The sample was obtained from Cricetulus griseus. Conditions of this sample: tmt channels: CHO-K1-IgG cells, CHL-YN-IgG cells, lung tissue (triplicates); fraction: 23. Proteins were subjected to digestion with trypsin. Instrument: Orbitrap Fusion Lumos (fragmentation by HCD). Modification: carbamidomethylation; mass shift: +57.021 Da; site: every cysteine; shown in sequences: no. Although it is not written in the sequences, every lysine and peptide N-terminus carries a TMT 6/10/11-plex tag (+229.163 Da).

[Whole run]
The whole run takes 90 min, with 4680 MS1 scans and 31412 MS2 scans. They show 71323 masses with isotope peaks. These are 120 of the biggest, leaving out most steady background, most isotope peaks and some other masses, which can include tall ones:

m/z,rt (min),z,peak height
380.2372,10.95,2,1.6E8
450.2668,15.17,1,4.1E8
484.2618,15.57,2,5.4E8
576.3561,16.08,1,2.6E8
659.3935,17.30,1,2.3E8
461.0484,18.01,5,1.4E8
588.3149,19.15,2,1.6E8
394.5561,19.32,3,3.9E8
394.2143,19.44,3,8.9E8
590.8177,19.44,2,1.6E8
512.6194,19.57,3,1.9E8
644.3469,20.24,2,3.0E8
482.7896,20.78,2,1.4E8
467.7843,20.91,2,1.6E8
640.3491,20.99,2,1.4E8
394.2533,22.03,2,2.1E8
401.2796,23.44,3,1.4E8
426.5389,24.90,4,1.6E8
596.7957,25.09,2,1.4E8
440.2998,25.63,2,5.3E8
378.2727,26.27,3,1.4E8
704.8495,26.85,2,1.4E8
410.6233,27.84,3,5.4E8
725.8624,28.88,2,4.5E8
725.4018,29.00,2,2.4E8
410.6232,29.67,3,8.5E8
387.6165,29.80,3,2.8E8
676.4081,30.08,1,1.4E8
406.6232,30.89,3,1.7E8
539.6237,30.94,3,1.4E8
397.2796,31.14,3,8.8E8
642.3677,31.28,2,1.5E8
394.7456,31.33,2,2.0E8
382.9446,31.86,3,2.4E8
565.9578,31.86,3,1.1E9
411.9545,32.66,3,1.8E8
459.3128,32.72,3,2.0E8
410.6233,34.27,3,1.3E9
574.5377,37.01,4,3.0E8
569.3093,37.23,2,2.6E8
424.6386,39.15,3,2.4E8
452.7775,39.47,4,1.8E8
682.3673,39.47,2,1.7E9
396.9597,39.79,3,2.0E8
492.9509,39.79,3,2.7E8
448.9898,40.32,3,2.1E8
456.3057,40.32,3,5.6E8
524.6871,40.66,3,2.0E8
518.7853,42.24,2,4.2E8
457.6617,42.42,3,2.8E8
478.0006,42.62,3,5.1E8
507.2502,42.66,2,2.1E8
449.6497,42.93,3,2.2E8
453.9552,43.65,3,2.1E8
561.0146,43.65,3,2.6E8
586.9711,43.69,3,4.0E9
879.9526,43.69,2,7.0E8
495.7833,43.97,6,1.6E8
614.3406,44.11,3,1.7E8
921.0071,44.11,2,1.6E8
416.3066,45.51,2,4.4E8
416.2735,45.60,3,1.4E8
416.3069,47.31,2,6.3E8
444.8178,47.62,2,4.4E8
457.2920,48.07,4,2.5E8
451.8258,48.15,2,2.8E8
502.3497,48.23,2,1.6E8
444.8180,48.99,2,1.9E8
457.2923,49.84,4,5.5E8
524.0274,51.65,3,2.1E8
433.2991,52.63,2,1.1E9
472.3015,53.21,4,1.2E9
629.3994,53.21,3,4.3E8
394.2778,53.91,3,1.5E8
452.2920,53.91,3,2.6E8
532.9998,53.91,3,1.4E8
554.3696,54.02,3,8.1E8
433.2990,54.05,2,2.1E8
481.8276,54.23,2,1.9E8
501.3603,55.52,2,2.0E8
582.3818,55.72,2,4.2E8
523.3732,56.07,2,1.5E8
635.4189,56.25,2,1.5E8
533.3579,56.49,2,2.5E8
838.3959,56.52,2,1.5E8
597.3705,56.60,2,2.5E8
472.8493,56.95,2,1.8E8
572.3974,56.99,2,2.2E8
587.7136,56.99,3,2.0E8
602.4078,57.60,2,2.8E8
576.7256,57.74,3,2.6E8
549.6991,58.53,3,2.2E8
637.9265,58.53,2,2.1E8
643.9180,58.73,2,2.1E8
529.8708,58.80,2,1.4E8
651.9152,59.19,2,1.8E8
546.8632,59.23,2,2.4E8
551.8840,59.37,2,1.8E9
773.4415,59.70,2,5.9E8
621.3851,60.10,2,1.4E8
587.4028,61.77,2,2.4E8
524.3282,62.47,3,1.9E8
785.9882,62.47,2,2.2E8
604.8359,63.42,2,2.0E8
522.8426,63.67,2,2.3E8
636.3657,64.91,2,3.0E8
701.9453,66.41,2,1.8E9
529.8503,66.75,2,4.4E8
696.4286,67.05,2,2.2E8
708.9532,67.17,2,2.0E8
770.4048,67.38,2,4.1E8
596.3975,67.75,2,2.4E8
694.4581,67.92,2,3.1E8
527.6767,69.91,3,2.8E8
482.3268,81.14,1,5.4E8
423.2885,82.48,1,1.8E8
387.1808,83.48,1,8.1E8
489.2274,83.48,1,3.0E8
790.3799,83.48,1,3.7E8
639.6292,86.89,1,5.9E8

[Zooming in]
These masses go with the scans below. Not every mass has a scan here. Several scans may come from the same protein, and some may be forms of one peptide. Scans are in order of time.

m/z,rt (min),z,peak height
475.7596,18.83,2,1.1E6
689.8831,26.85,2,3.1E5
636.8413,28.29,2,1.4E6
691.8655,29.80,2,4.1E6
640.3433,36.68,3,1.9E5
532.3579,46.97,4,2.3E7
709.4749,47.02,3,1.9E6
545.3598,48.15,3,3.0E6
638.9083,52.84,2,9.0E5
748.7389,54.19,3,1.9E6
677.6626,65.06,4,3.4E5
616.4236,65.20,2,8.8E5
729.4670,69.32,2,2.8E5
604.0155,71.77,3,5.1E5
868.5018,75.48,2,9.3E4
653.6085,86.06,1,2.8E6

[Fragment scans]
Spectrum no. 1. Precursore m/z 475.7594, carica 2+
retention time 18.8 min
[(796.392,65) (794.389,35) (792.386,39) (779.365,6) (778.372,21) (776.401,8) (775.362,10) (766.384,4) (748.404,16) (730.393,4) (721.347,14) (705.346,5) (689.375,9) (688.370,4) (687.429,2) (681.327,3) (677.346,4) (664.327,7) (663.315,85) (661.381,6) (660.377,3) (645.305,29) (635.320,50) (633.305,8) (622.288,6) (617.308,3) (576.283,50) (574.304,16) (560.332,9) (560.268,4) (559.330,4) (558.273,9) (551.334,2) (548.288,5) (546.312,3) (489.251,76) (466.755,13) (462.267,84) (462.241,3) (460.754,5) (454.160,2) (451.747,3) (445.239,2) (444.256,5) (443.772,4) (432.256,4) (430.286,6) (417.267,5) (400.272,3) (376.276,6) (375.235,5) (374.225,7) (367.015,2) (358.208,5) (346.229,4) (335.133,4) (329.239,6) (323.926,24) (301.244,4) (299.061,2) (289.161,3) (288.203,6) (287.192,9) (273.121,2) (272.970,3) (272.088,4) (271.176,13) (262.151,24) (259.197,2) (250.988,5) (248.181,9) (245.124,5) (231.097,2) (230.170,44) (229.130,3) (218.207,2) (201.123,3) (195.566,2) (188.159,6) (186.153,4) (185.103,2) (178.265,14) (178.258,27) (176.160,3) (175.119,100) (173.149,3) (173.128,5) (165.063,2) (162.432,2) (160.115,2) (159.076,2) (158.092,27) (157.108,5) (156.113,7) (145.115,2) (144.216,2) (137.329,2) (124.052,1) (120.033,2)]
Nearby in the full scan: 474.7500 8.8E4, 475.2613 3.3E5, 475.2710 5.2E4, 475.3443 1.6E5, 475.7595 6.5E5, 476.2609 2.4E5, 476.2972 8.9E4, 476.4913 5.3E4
Annotation:
y1 +R	175.12
y2 +L	288.20
y3 +S	375.24
y4 +S	462.27
y6 +SD	664.33
b1 +G	287.19
b2 +S	374.23
b3 +D	489.25
b4 +S	576.28
b5 +S	663.32
b6 +L	776.40
y1-H2O	157.11
y1-NH3	158.09
y2-NH3	271.18
y3-NH3	358.21
y4-H2O	444.26
y4-NH3	445.24
y5-NH3	560.27
b4-H2O	558.27
b5-H2O	645.31
a1	259.20
a2	346.23
a4	548.29
a5	635.32
a6	748.40
parent-H2O^2	466.76
internal SL-CO	173.13
internal SL	201.12
intact tag	230.17
Rank 1: GSDSSLR
Estimated confidence: 99%

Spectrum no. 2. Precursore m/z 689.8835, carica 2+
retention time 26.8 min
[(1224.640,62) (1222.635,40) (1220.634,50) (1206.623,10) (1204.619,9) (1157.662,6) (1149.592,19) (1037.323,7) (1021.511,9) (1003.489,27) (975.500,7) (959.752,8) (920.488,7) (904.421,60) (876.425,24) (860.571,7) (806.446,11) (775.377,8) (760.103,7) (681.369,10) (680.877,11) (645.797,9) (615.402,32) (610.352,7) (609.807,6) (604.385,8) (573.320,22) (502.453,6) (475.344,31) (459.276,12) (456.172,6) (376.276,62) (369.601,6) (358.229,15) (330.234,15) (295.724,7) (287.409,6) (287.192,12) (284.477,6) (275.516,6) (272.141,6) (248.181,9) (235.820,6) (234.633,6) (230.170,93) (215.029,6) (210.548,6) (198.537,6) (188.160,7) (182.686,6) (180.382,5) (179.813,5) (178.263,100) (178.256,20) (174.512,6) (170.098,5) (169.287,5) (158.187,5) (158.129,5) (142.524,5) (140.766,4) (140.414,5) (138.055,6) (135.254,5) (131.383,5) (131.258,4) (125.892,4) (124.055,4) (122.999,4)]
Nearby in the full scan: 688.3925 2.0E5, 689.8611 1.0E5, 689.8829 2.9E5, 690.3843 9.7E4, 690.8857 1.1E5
Annotation:
y1 +K	376.28
y2 +V	475.34
y3 +E	604.39
y5 +N[Deamidated]S	806.45
y6 +N	920.49
b1 +G	287.19
b2 +A	358.23
b3 +T	459.28
b4 +N	573.32
b6 +N[Deamidated]S	775.38
b7 +E	904.42
b8 +V	1003.49
a2	330.23
a7	876.43
a8	975.50
parent-H2O^2	680.88
parent-NH3^2	681.37
intact tag	230.17
Rank 1: GATNN[Deamidated]SEVK
Estimated confidence: 90%

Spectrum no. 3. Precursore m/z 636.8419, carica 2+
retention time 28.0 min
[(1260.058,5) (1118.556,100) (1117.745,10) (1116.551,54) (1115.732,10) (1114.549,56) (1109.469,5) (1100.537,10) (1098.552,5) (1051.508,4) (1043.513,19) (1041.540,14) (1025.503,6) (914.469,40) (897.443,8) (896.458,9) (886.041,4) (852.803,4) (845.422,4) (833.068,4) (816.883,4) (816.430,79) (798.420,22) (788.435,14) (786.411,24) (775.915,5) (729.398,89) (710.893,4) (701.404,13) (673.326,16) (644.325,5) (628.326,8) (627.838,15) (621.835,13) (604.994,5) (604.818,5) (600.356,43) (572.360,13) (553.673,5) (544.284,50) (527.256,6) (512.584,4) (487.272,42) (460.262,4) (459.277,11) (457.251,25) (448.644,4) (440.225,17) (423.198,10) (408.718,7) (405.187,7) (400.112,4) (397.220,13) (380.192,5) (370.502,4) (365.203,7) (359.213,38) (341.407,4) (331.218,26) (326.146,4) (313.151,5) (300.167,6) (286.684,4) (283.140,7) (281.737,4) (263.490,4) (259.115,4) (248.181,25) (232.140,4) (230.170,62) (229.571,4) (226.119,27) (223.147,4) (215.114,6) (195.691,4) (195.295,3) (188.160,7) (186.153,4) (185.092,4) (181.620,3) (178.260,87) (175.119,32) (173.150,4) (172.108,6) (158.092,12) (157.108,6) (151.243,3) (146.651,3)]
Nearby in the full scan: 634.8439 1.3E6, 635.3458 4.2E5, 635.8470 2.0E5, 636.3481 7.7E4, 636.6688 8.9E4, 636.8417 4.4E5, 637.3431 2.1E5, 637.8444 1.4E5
Annotation:
y1 +R	175.12
y2 +G	232.14
y4 +PQ	457.25
y5 +S	544.28
y6 +E	673.33
y7 +L	786.41
y8 +Q	914.47
b1 +E	359.21
b2 +Q	487.27
b3 +L	600.36
b4 +E	729.40
b5 +S	816.43
b7 +PQ	1041.54
y1-H2O	157.11
y1-NH3	158.09
y2-NH3	215.11
y4-NH3	440.23
y5-NH3	527.26
y8-NH3	897.44
b5-H2O	798.42
b6-NH3	896.46
a1	331.22
a2	459.28
a3	572.36
a4	701.40
a5	788.44
parent-H2O^2	627.84
parent-NH3^2	628.33
internal SP	185.09
internal PQ	226.12
internal PQG	283.14
internal SPQ	313.15
intact tag	230.17
Rank 1: EQLESPQGR
Estimated confidence: 99%

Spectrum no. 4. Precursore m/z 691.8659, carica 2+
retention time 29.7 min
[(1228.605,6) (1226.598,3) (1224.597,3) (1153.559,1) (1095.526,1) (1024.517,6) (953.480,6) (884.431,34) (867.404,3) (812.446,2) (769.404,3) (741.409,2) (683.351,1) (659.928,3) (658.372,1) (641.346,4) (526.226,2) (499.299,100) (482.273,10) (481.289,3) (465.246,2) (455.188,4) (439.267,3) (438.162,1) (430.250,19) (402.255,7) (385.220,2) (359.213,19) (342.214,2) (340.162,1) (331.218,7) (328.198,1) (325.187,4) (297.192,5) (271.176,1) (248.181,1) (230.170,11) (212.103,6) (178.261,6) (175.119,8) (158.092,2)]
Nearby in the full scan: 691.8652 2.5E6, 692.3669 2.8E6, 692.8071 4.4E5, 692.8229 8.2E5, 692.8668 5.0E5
Annotation:
y1 +R	175.12
y5	499.30
y9	953.48
y10 +A	1024.52
b1 +E	359.21
b2 +A	430.25
b4 +PN	641.35
b5 +Q	769.40
b6 +D	884.43
b9 +PGG	1095.53
y1-NH3	158.09
y2-NH3	271.18
y3-NH3	328.20
y4-NH3	385.22
y5-NH3	482.27
b6-NH3	867.40
a1	331.22
a2	402.26
a5	741.41
parent-NH3^2	683.35
internal PN	212.10
internal PGGL	325.19
internal PNQ	340.16
internal PNQD	455.19
intact tag	230.17
Rank 1: EAPNQDPGGLR
Estimated confidence: 99%

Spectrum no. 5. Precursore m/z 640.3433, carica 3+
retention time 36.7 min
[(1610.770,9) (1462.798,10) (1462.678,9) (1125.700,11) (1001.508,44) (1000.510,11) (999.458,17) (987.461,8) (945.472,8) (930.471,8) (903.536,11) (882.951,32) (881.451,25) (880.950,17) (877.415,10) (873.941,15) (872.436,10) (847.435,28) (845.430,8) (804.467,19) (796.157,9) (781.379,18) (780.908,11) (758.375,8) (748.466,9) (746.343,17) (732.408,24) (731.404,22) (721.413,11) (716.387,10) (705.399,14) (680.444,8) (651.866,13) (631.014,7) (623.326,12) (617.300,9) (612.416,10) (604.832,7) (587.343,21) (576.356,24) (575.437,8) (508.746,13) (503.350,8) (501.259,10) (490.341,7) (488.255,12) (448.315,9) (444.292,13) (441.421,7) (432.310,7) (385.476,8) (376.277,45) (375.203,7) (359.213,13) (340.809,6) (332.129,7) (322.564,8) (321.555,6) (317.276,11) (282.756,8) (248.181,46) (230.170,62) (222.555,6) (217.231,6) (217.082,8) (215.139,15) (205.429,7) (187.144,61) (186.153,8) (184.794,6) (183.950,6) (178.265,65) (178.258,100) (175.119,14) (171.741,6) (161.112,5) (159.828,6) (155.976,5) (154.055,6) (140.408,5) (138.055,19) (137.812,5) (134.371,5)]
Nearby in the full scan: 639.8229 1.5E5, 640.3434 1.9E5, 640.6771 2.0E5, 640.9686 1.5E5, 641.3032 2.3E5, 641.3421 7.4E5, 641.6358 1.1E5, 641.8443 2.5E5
Annotation:
y1 +K	376.28
y3 +AE	576.36
y4 +E	705.40
y5 +V	804.47
y6 +V	903.54
y8^2 +NR	587.34
y9^2 +E	651.87
y10^2 +E	716.39
y11^2 +E	780.91
b1 +E	359.21
b2 +E	488.26
b3 +E	617.30
b4 +E	746.34
b6^2 +NR	508.75
b6-NH3	999.46
intact tag	230.17
Rank 1: EEEENRVVEAEK
Estimated confidence: 99%

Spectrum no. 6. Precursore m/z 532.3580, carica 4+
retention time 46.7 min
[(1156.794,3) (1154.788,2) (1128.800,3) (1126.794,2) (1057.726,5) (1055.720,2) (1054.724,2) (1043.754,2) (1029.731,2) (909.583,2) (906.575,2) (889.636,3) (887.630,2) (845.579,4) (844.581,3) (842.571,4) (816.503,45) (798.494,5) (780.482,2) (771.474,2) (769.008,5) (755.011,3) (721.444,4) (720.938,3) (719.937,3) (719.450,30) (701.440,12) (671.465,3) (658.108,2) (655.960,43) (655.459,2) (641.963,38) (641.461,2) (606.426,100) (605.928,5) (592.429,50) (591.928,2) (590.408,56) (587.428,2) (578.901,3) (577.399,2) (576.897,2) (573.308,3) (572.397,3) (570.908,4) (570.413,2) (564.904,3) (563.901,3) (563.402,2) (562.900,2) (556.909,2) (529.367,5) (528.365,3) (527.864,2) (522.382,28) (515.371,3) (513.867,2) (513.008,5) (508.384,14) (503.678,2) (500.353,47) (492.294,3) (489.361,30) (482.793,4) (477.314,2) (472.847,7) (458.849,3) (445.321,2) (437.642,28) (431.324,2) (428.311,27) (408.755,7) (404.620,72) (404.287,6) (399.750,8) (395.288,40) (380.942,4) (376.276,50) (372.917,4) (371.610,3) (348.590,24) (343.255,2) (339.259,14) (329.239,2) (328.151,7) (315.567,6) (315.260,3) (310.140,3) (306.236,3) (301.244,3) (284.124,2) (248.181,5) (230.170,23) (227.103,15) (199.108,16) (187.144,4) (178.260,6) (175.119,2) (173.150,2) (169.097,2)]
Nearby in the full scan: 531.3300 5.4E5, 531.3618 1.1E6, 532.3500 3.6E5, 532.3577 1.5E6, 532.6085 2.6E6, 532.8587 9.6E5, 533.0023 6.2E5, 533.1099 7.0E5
Annotation:
y1 +K	376.28
y2 +L	489.36
y3 +T	590.41
y4 +E	719.45
y5 +P	816.50
y5^2	408.76
b1 +K	587.43
b2^2 +K	472.85
b2^3	315.57
b3 +V	1043.75
b3^2	522.38
b3^3	348.59
b4^2 +P	570.91
b4^3	380.94
b5^2 +A	606.43
b5^3	404.62
b6^2 +V	655.96
b6^3	437.64
b8^2 +PE	769.01
b8^3	513.01
y3-H2O	572.40
y4-H2O	701.44
y5-H2O	798.49
y5-H2O^2	399.75
b3-NH3^2	513.87
internal PA	169.10
internal PE-CO	199.11
internal PE	227.10
internal PET-H2O	310.14
internal PET	328.15
intact tag	230.17
Rank 1: KKVPAVPETLK
Estimated confidence: 99%

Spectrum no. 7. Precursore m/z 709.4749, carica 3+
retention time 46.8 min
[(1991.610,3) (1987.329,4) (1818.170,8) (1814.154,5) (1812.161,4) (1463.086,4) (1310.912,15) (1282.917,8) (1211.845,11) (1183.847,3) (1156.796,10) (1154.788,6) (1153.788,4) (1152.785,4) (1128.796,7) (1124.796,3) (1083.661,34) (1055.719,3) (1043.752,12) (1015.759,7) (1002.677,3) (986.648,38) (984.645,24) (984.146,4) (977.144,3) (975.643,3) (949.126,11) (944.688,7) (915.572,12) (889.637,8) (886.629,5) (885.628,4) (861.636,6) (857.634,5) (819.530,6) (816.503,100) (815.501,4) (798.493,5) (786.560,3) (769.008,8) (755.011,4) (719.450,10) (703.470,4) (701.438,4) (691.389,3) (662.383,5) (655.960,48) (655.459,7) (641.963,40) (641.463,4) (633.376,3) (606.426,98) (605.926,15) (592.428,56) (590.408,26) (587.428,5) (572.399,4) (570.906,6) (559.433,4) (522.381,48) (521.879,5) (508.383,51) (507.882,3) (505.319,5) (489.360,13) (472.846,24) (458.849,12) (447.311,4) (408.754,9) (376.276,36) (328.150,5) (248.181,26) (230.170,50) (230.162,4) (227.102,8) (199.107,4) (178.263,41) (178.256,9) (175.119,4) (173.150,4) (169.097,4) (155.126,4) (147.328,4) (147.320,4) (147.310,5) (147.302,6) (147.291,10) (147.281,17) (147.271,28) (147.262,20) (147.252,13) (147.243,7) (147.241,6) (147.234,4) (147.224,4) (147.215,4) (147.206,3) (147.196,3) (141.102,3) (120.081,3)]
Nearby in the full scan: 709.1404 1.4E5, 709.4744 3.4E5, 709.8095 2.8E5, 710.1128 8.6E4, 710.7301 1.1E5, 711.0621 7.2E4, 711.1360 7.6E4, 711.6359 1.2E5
Same neutral mass as scan 6, in a different charge state and at about the same time. Shared peaks include scan 6's b6^2, b8^2, y1, y2, y3, y4, y5 and y5^2.
Annotation:
y1 +K	376.28
y2 +L	489.36
y3 +T	590.41
y4 +E	719.45
y5 +P	816.50
y5^2	408.75
y6 +V	915.57
y8 +PA	1083.66
b1 +K	587.43
b2 +K	944.69
b2^2	472.85
b3 +V	1043.75
b3^2	522.38
b4^2 +P	570.91
b5 +A	1211.85
b5^2	606.43
b6 +V	1310.91
b6^2	655.96
b8^2 +PE	769.01
b9^2 +T	819.53
y3-H2O	572.40
y4-H2O	701.44
y5-H2O	798.49
a1	559.43
a3	1015.76
a5	1183.85
a6	1282.92
parent-H2O^3	703.47
internal PA-CO	141.10
internal PA	169.10
internal PE-CO	199.11
internal PE	227.10
internal PET	328.15
intact tag	230.17
Rank 1: KKVPAVPETLK
Estimated confidence: 99%

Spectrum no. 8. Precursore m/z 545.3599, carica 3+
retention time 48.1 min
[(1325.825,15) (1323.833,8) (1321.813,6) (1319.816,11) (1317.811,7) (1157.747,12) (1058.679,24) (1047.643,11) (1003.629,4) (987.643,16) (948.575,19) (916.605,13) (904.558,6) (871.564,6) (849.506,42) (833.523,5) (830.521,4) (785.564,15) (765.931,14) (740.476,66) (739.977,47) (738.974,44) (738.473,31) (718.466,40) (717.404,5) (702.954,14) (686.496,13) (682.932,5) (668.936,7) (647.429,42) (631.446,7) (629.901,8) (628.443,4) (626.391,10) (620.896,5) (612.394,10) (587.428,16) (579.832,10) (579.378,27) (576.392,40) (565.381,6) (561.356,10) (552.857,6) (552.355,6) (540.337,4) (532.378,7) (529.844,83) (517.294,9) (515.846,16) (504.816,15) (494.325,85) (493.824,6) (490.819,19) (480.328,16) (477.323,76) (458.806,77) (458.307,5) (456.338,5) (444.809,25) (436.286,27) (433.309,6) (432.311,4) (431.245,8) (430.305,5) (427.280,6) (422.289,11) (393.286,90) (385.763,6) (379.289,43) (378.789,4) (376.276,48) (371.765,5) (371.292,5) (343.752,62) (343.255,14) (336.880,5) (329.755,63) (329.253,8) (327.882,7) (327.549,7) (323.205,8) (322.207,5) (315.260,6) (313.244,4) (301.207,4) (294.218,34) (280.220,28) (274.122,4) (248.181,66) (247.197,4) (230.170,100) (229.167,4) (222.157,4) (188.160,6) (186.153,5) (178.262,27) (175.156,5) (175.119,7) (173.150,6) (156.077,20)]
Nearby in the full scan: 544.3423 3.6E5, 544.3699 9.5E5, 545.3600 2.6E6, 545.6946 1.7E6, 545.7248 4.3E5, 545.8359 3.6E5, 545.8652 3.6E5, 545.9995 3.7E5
Annotation:
y1 +K	376.28
y2 +T	477.32
y3 +V	576.39
y4 +A	647.43
y5 +A	718.47
y6 +M	849.51
y7 +V	948.58
y8 +V	1047.64
b1 +K	587.43
b1^2	294.22
b2 +V	686.50
b2^2	343.75
b3 +V	785.56
b3^2	393.29
b4 +M	916.61
b4^2	458.81
b5 +A	987.64
b5^2	494.33
b6 +A	1058.68
b6^2	529.84
b7 +V	1157.75
b7^2	579.38
b8^2 +T	629.90
b8-H2O^2	620.90
internal MAA	274.12
intact tag	230.17
Rank 1: KVVMAAVTK
Estimated confidence: 99%

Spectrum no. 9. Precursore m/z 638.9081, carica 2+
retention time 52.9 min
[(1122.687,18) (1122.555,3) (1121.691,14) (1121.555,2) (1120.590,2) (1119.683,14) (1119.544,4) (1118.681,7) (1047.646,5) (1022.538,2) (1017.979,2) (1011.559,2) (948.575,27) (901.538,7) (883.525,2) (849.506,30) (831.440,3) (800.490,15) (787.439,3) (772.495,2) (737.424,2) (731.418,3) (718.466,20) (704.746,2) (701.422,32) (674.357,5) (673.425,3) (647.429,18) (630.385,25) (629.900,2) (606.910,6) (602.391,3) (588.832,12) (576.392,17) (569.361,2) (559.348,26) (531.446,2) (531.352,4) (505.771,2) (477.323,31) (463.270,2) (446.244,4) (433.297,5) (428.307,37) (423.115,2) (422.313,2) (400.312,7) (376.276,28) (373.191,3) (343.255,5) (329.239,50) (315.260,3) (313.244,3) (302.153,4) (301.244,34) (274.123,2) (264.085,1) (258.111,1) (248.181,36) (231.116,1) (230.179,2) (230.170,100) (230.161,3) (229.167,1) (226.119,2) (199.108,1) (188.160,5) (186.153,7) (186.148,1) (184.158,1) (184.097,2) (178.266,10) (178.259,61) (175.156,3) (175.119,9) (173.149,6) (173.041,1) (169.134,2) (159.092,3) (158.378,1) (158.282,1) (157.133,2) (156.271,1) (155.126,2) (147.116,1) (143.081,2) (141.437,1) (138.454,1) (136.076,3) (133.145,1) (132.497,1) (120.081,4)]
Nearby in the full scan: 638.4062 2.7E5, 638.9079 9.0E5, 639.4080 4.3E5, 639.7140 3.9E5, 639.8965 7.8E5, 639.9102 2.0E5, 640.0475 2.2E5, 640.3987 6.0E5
Compared with scan 8, this peptide measures about 357.26 Da lighter. Recurring here: that scan's y1, y2, y3, y4, y5, y6 and y7. Shifted by that mass: that scan's b2 to 329.24 (b1 here), b3 to 428.31 (b2 here), b4 to 559.35 (b3 here), b5 to 630.39 (b4 here), b6 to 701.42 (b5 here).
Annotation:
y1 +K	376.28
y2 +T	477.32
y3 +V	576.39
y4 +A	647.43
y5 +A	718.47
y6 +M	849.51
y7 +V	948.58
b1 +V	329.24
b2 +V	428.31
b3 +M	559.35
b4 +A	630.39
b5 +A	701.42
b6 +V	800.49
b7 +T	901.54
b7-H2O	883.53
a1	301.24
a2	400.31
a3	531.35
a4	602.39
a5	673.43
a6	772.50
parent-H2O^2	629.90
internal AA	143.08
internal VM	231.12
internal MAA	274.12
internal VMA	302.15
internal VMAA	373.19
intact tag	230.17
Rank 1: VVMAAVTK
Estimated confidence: 99%

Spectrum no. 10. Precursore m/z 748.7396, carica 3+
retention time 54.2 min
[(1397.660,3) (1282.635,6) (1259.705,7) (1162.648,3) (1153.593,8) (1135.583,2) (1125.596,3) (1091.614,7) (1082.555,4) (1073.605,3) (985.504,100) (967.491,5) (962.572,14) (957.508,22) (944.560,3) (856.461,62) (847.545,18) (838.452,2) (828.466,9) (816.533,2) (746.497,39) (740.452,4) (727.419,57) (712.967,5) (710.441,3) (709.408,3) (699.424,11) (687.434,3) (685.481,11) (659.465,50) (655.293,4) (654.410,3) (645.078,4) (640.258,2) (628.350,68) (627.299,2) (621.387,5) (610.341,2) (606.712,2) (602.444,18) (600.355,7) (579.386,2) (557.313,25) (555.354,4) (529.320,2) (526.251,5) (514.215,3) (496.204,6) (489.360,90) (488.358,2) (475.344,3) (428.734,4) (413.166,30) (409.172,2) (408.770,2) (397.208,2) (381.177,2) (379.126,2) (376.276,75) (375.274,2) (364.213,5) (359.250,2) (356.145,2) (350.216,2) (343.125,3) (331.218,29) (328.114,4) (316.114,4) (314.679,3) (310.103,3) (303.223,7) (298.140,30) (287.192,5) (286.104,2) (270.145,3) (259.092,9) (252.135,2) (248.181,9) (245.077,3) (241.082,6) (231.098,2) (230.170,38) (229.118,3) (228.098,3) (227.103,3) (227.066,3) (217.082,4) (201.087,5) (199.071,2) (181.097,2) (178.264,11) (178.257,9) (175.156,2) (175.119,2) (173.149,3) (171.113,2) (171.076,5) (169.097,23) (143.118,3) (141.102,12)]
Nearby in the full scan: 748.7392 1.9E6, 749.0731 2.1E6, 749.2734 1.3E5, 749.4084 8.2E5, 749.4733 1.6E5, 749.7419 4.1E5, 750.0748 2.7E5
Annotation:
y1 +K	376.28
y2 +I	489.36
y3 +I	602.44
y4 +G	659.47
y5 +S	746.50
y6 +T	847.55
y7 +D	962.57
y8 +E	1091.61
y9 +A	1162.65
y10 +P	1259.71
b1 +T	331.22
b3 +PE	557.31
b4 +A	628.35
b5 +V	727.42
b6 +E	856.46
b7 +E	985.50
b8 +P	1082.56
b9 +A	1153.59
b10 +E	1282.64
b11 +D	1397.66
y1-NH3	359.25
y7-H2O	944.56
y8-H2O	1073.61
b4-H2O	610.34
b5-H2O	709.41
b6-H2O	838.45
b7-H2O	967.49
b9-H2O	1135.58
a1	303.22
a3	529.32
a4	600.36
a5	699.42
a6	828.47
a7	957.51
a9	1125.60
internal PA-CO	141.10
internal AV-CO	143.12
internal PA	169.10
internal AV	171.11
internal DT-H2O	199.07
internal EA	201.09
internal DT	217.08
internal ED-H2O	227.07
internal PE	227.10
internal VE	229.12
internal EE-CO	231.10
internal EE-H2O	241.08
internal ED	245.08
internal EE	259.09
internal PEA	298.14
internal AED	316.11
internal EEP	356.15
internal PEAV	397.21
internal PAED	413.17
internal PAEDT	514.22
internal PEAVE	526.25
internal PEAVEE	655.29
intact tag	230.17
Rank 1: TPEAVEEPAEDTSGIIK
Estimated confidence: 99%

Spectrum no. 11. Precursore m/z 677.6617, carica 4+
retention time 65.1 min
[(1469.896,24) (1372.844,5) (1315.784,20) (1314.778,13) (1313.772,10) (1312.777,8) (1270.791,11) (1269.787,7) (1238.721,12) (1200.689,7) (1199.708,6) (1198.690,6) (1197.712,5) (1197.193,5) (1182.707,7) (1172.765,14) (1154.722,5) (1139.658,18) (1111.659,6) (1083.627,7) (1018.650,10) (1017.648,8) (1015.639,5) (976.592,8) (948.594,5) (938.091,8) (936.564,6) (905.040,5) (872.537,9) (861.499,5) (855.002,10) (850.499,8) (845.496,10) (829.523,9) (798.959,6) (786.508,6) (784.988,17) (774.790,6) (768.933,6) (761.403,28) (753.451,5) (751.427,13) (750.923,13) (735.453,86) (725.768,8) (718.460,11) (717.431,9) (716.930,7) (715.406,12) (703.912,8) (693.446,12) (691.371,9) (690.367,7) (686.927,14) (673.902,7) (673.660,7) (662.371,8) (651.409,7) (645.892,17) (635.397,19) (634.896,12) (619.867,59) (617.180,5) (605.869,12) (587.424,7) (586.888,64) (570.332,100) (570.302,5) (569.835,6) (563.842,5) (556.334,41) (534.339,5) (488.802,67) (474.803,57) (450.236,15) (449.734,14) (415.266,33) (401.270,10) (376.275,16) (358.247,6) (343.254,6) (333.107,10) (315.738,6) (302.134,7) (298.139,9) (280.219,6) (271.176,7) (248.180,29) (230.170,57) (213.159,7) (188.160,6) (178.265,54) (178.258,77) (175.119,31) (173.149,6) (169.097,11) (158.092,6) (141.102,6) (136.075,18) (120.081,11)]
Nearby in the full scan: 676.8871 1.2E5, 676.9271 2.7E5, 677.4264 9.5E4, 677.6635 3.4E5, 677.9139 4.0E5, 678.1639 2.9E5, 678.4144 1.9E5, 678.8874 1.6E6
Annotation:
y1 +R	175.12
y4 +FVI	534.34
y6 +LA	718.46
y8 +PK	1172.77
y8^2	586.89
y9^2 +E	651.41
y10 +A	1372.84
y10^2	686.93
y11 +P	1469.90
y11^2	735.45
y12^2 +V	784.99
b1 +K	587.42
b3^2 +AG	358.25
b4 +N	829.52
b4^2	415.27
b5 +F	976.59
b5^2	488.80
b6 +Y	1139.66
b6^2	570.33
b7 +V	1238.72
b7^2	619.87
b9^2 +PA	703.91
y1-NH3	158.09
y2-NH3	271.18
a5	948.59
a6	1111.66
internal PA-CO	141.10
internal PA	169.10
internal VI	213.16
internal PAE	298.14
internal PKLAF	786.51
imm(F)	120.08
imm(Y)	136.08
intact tag	230.17
Rank 1: KAGNFYVPAEPKLAFVIR
Estimated confidence: 99%

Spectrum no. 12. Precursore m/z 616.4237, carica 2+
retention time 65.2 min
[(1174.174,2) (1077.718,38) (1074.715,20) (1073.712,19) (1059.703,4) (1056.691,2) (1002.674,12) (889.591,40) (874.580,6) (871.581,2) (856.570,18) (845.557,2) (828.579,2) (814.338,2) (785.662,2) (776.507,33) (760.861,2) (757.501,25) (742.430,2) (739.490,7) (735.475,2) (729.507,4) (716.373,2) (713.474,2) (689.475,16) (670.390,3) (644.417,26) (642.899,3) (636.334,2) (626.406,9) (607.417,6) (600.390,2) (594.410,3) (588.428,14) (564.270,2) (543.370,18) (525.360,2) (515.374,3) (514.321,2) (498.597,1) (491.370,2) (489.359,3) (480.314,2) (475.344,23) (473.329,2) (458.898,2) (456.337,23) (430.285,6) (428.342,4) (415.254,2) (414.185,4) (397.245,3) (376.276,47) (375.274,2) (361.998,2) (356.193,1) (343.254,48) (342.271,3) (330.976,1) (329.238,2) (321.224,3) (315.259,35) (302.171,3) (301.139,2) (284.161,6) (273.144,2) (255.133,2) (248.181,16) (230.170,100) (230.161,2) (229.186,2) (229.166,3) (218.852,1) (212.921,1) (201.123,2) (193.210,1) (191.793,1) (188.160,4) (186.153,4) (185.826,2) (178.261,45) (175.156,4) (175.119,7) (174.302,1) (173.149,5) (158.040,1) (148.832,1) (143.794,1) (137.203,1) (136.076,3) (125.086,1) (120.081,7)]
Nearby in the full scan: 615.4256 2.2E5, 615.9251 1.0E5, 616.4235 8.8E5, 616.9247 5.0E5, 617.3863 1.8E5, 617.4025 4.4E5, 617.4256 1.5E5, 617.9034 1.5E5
Annotation:
y1 +K	376.28
y2 +V	475.34
y3 +L	588.43
y4 +T	689.48
y5 +S	776.51
y6 +L	889.59
b1 +I	343.25
b2 +L	456.34
b3 +S	543.37
b4 +T	644.42
b5 +L	757.50
b6 +V	856.57
y6-H2O	871.58
b3-H2O	525.36
b4-H2O	626.41
b5-H2O	739.49
a1	315.26
a2	428.34
a3	515.37
a5	729.51
a6	828.58
parent-H2O^2	607.42
internal LS	201.12
internal LST-H2O	284.16
internal LST	302.17
internal LSTL	415.25
intact tag	230.17
Rank 1: ILSTLVK
Estimated confidence: 85%
Other possibilities: something else 15%

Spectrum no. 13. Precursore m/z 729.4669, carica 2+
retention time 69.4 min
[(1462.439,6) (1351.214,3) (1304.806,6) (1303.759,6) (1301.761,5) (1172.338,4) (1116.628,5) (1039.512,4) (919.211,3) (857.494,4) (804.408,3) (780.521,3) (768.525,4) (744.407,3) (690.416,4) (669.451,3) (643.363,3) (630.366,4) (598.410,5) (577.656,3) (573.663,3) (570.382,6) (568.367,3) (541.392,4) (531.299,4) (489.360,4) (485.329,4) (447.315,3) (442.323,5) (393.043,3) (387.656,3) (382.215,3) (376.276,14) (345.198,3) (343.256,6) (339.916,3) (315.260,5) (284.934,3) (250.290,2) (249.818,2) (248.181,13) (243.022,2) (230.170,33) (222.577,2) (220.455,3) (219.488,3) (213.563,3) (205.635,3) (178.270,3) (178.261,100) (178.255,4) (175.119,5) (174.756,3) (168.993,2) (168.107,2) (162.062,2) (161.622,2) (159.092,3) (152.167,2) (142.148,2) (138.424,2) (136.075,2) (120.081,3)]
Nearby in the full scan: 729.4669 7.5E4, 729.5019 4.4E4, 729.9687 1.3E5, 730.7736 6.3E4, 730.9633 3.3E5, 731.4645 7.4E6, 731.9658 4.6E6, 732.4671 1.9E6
Annotation:
y1 +K	376.28
y3 +WQ	690.42
b1 +L	343.26
b3 +AA	485.33
b4 +L	598.41
b5 +A	669.45
b6 +V	768.53
a1	315.26
imm(W)	159.09
intact tag	230.17
Rank 1: LAALAVWQK
Estimated confidence: 90%

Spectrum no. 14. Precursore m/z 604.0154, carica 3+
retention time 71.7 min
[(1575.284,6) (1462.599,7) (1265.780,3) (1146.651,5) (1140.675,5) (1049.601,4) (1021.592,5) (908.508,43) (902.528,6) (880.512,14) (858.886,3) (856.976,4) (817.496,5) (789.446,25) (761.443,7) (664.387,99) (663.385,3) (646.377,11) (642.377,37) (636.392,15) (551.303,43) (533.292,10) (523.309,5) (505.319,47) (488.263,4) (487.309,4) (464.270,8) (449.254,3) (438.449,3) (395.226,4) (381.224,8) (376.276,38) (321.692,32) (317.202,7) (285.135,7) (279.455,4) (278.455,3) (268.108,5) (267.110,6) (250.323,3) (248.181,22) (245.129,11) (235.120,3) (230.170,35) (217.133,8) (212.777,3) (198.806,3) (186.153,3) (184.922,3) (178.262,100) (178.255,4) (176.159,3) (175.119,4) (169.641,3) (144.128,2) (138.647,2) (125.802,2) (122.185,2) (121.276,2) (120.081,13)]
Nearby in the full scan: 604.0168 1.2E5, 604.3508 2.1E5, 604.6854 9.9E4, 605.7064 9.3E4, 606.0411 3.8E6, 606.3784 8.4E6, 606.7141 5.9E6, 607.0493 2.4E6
Annotation:
y1 +K	376.28
y2 +E	505.32
y3 +H	642.38
y3^2	321.69
y4 +F	789.45
y4^2	395.23
y5 +I	902.53
y6 +F	1049.60
y7 +P	1146.65
b1 +S	317.20
b2 +F	464.27
b3 +S	551.30
b4 +L	664.39
b5 +P	761.44
b6 +F	908.51
b7 +I	1021.59
y2-H2O	487.31
b3-H2O	533.29
b4-H2O	646.38
a3	523.31
a4	636.39
a6	880.51
internal PF-CO	217.13
internal PF	245.13
internal HE	267.11
internal FH	285.14
imm(F)	120.08
intact tag	230.17
Rank 1: SFSLPFIFHEK
Estimated confidence: 99%

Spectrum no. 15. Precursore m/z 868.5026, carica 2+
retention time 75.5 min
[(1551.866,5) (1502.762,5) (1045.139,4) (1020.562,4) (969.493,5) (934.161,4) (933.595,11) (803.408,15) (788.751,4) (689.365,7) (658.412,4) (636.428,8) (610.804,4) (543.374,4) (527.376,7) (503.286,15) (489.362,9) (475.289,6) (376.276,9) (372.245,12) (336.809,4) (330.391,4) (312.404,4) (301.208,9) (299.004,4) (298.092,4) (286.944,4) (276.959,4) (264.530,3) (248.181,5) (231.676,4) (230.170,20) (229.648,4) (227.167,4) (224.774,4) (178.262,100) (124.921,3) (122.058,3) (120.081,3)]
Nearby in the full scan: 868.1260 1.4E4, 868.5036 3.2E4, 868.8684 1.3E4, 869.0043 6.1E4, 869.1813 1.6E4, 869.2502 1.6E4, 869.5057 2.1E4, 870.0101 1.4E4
Annotation:
y1 +K	376.28
y2 +L	489.36
y3 +F	636.43
y6 +PSI	933.60
b1 +A	301.21
b2 +A	372.25
b3 +M	503.29
b4 +W	689.37
b5 +N	803.41
a3	475.29
imm(F)	120.08
intact tag	230.17
Rank 1: AAMWNPSIFLK
Estimated confidence: 99%

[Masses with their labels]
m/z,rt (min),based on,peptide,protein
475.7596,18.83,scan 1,GSDSSLR,Nol8
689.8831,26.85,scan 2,GATNN[Deamidated]SEVK,Ube3a
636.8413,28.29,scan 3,EQLESPQGR,Dus2
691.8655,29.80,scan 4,EAPNQDPGGLR,Dus2
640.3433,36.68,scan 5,EEEENRVVEAEK,Sec23ip
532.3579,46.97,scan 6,KKVPAVPETLK,Rpl7
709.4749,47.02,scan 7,KKVPAVPETLK,Rpl7
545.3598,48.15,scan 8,KVVMAAVTK,Sec23ip
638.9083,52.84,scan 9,VVMAAVTK,Sec23ip
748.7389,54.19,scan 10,TPEAVEEPAEDTSGIIK,Dus2
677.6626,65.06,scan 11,KAGNFYVPAEPKLAFVIR,Rpl7
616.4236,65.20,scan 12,ILSTLVK,Dus2
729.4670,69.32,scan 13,LAALAVWQK,Nol8
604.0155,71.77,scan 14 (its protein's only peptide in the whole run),SFSLPFIFHEK,Cationic amino acid transporter 2 (A0A061INM4) (rests on one peptide)
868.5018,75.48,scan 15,AAMWNPSIFLK,Dus2
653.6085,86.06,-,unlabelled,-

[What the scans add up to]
- Scans 1 and 13: 2 peptides of Nucleolar protein 8 (Nol8, G3HP25). These scans cover residues 234-240 and 744-752 of its 1158 residues.
- Scans 3, 4, 10, 12 and 15: 5 peptides of tRNA-dihydrouridine(20) synthase [NAD(P)+]-like (Dus2, A0A3L7I074). These scans cover residues 140-146, 244-254, 291-299, 338-354 and 454-464 of its 493 residues.
- Scans 5, 8 and 9: 3 peptides of SEC23-interacting protein isoform X1 (Sec23ip, A0A8C2MIY7). These scans cover residues 713-721 and 908-919 of its 996 residues.
- Scans 6, 7 and 11: 2 peptides of Large ribosomal subunit protein uL30 (Rpl7, A0A8C2QMC9). These scans cover residues 9-19 and 77-94 of its 248 residues.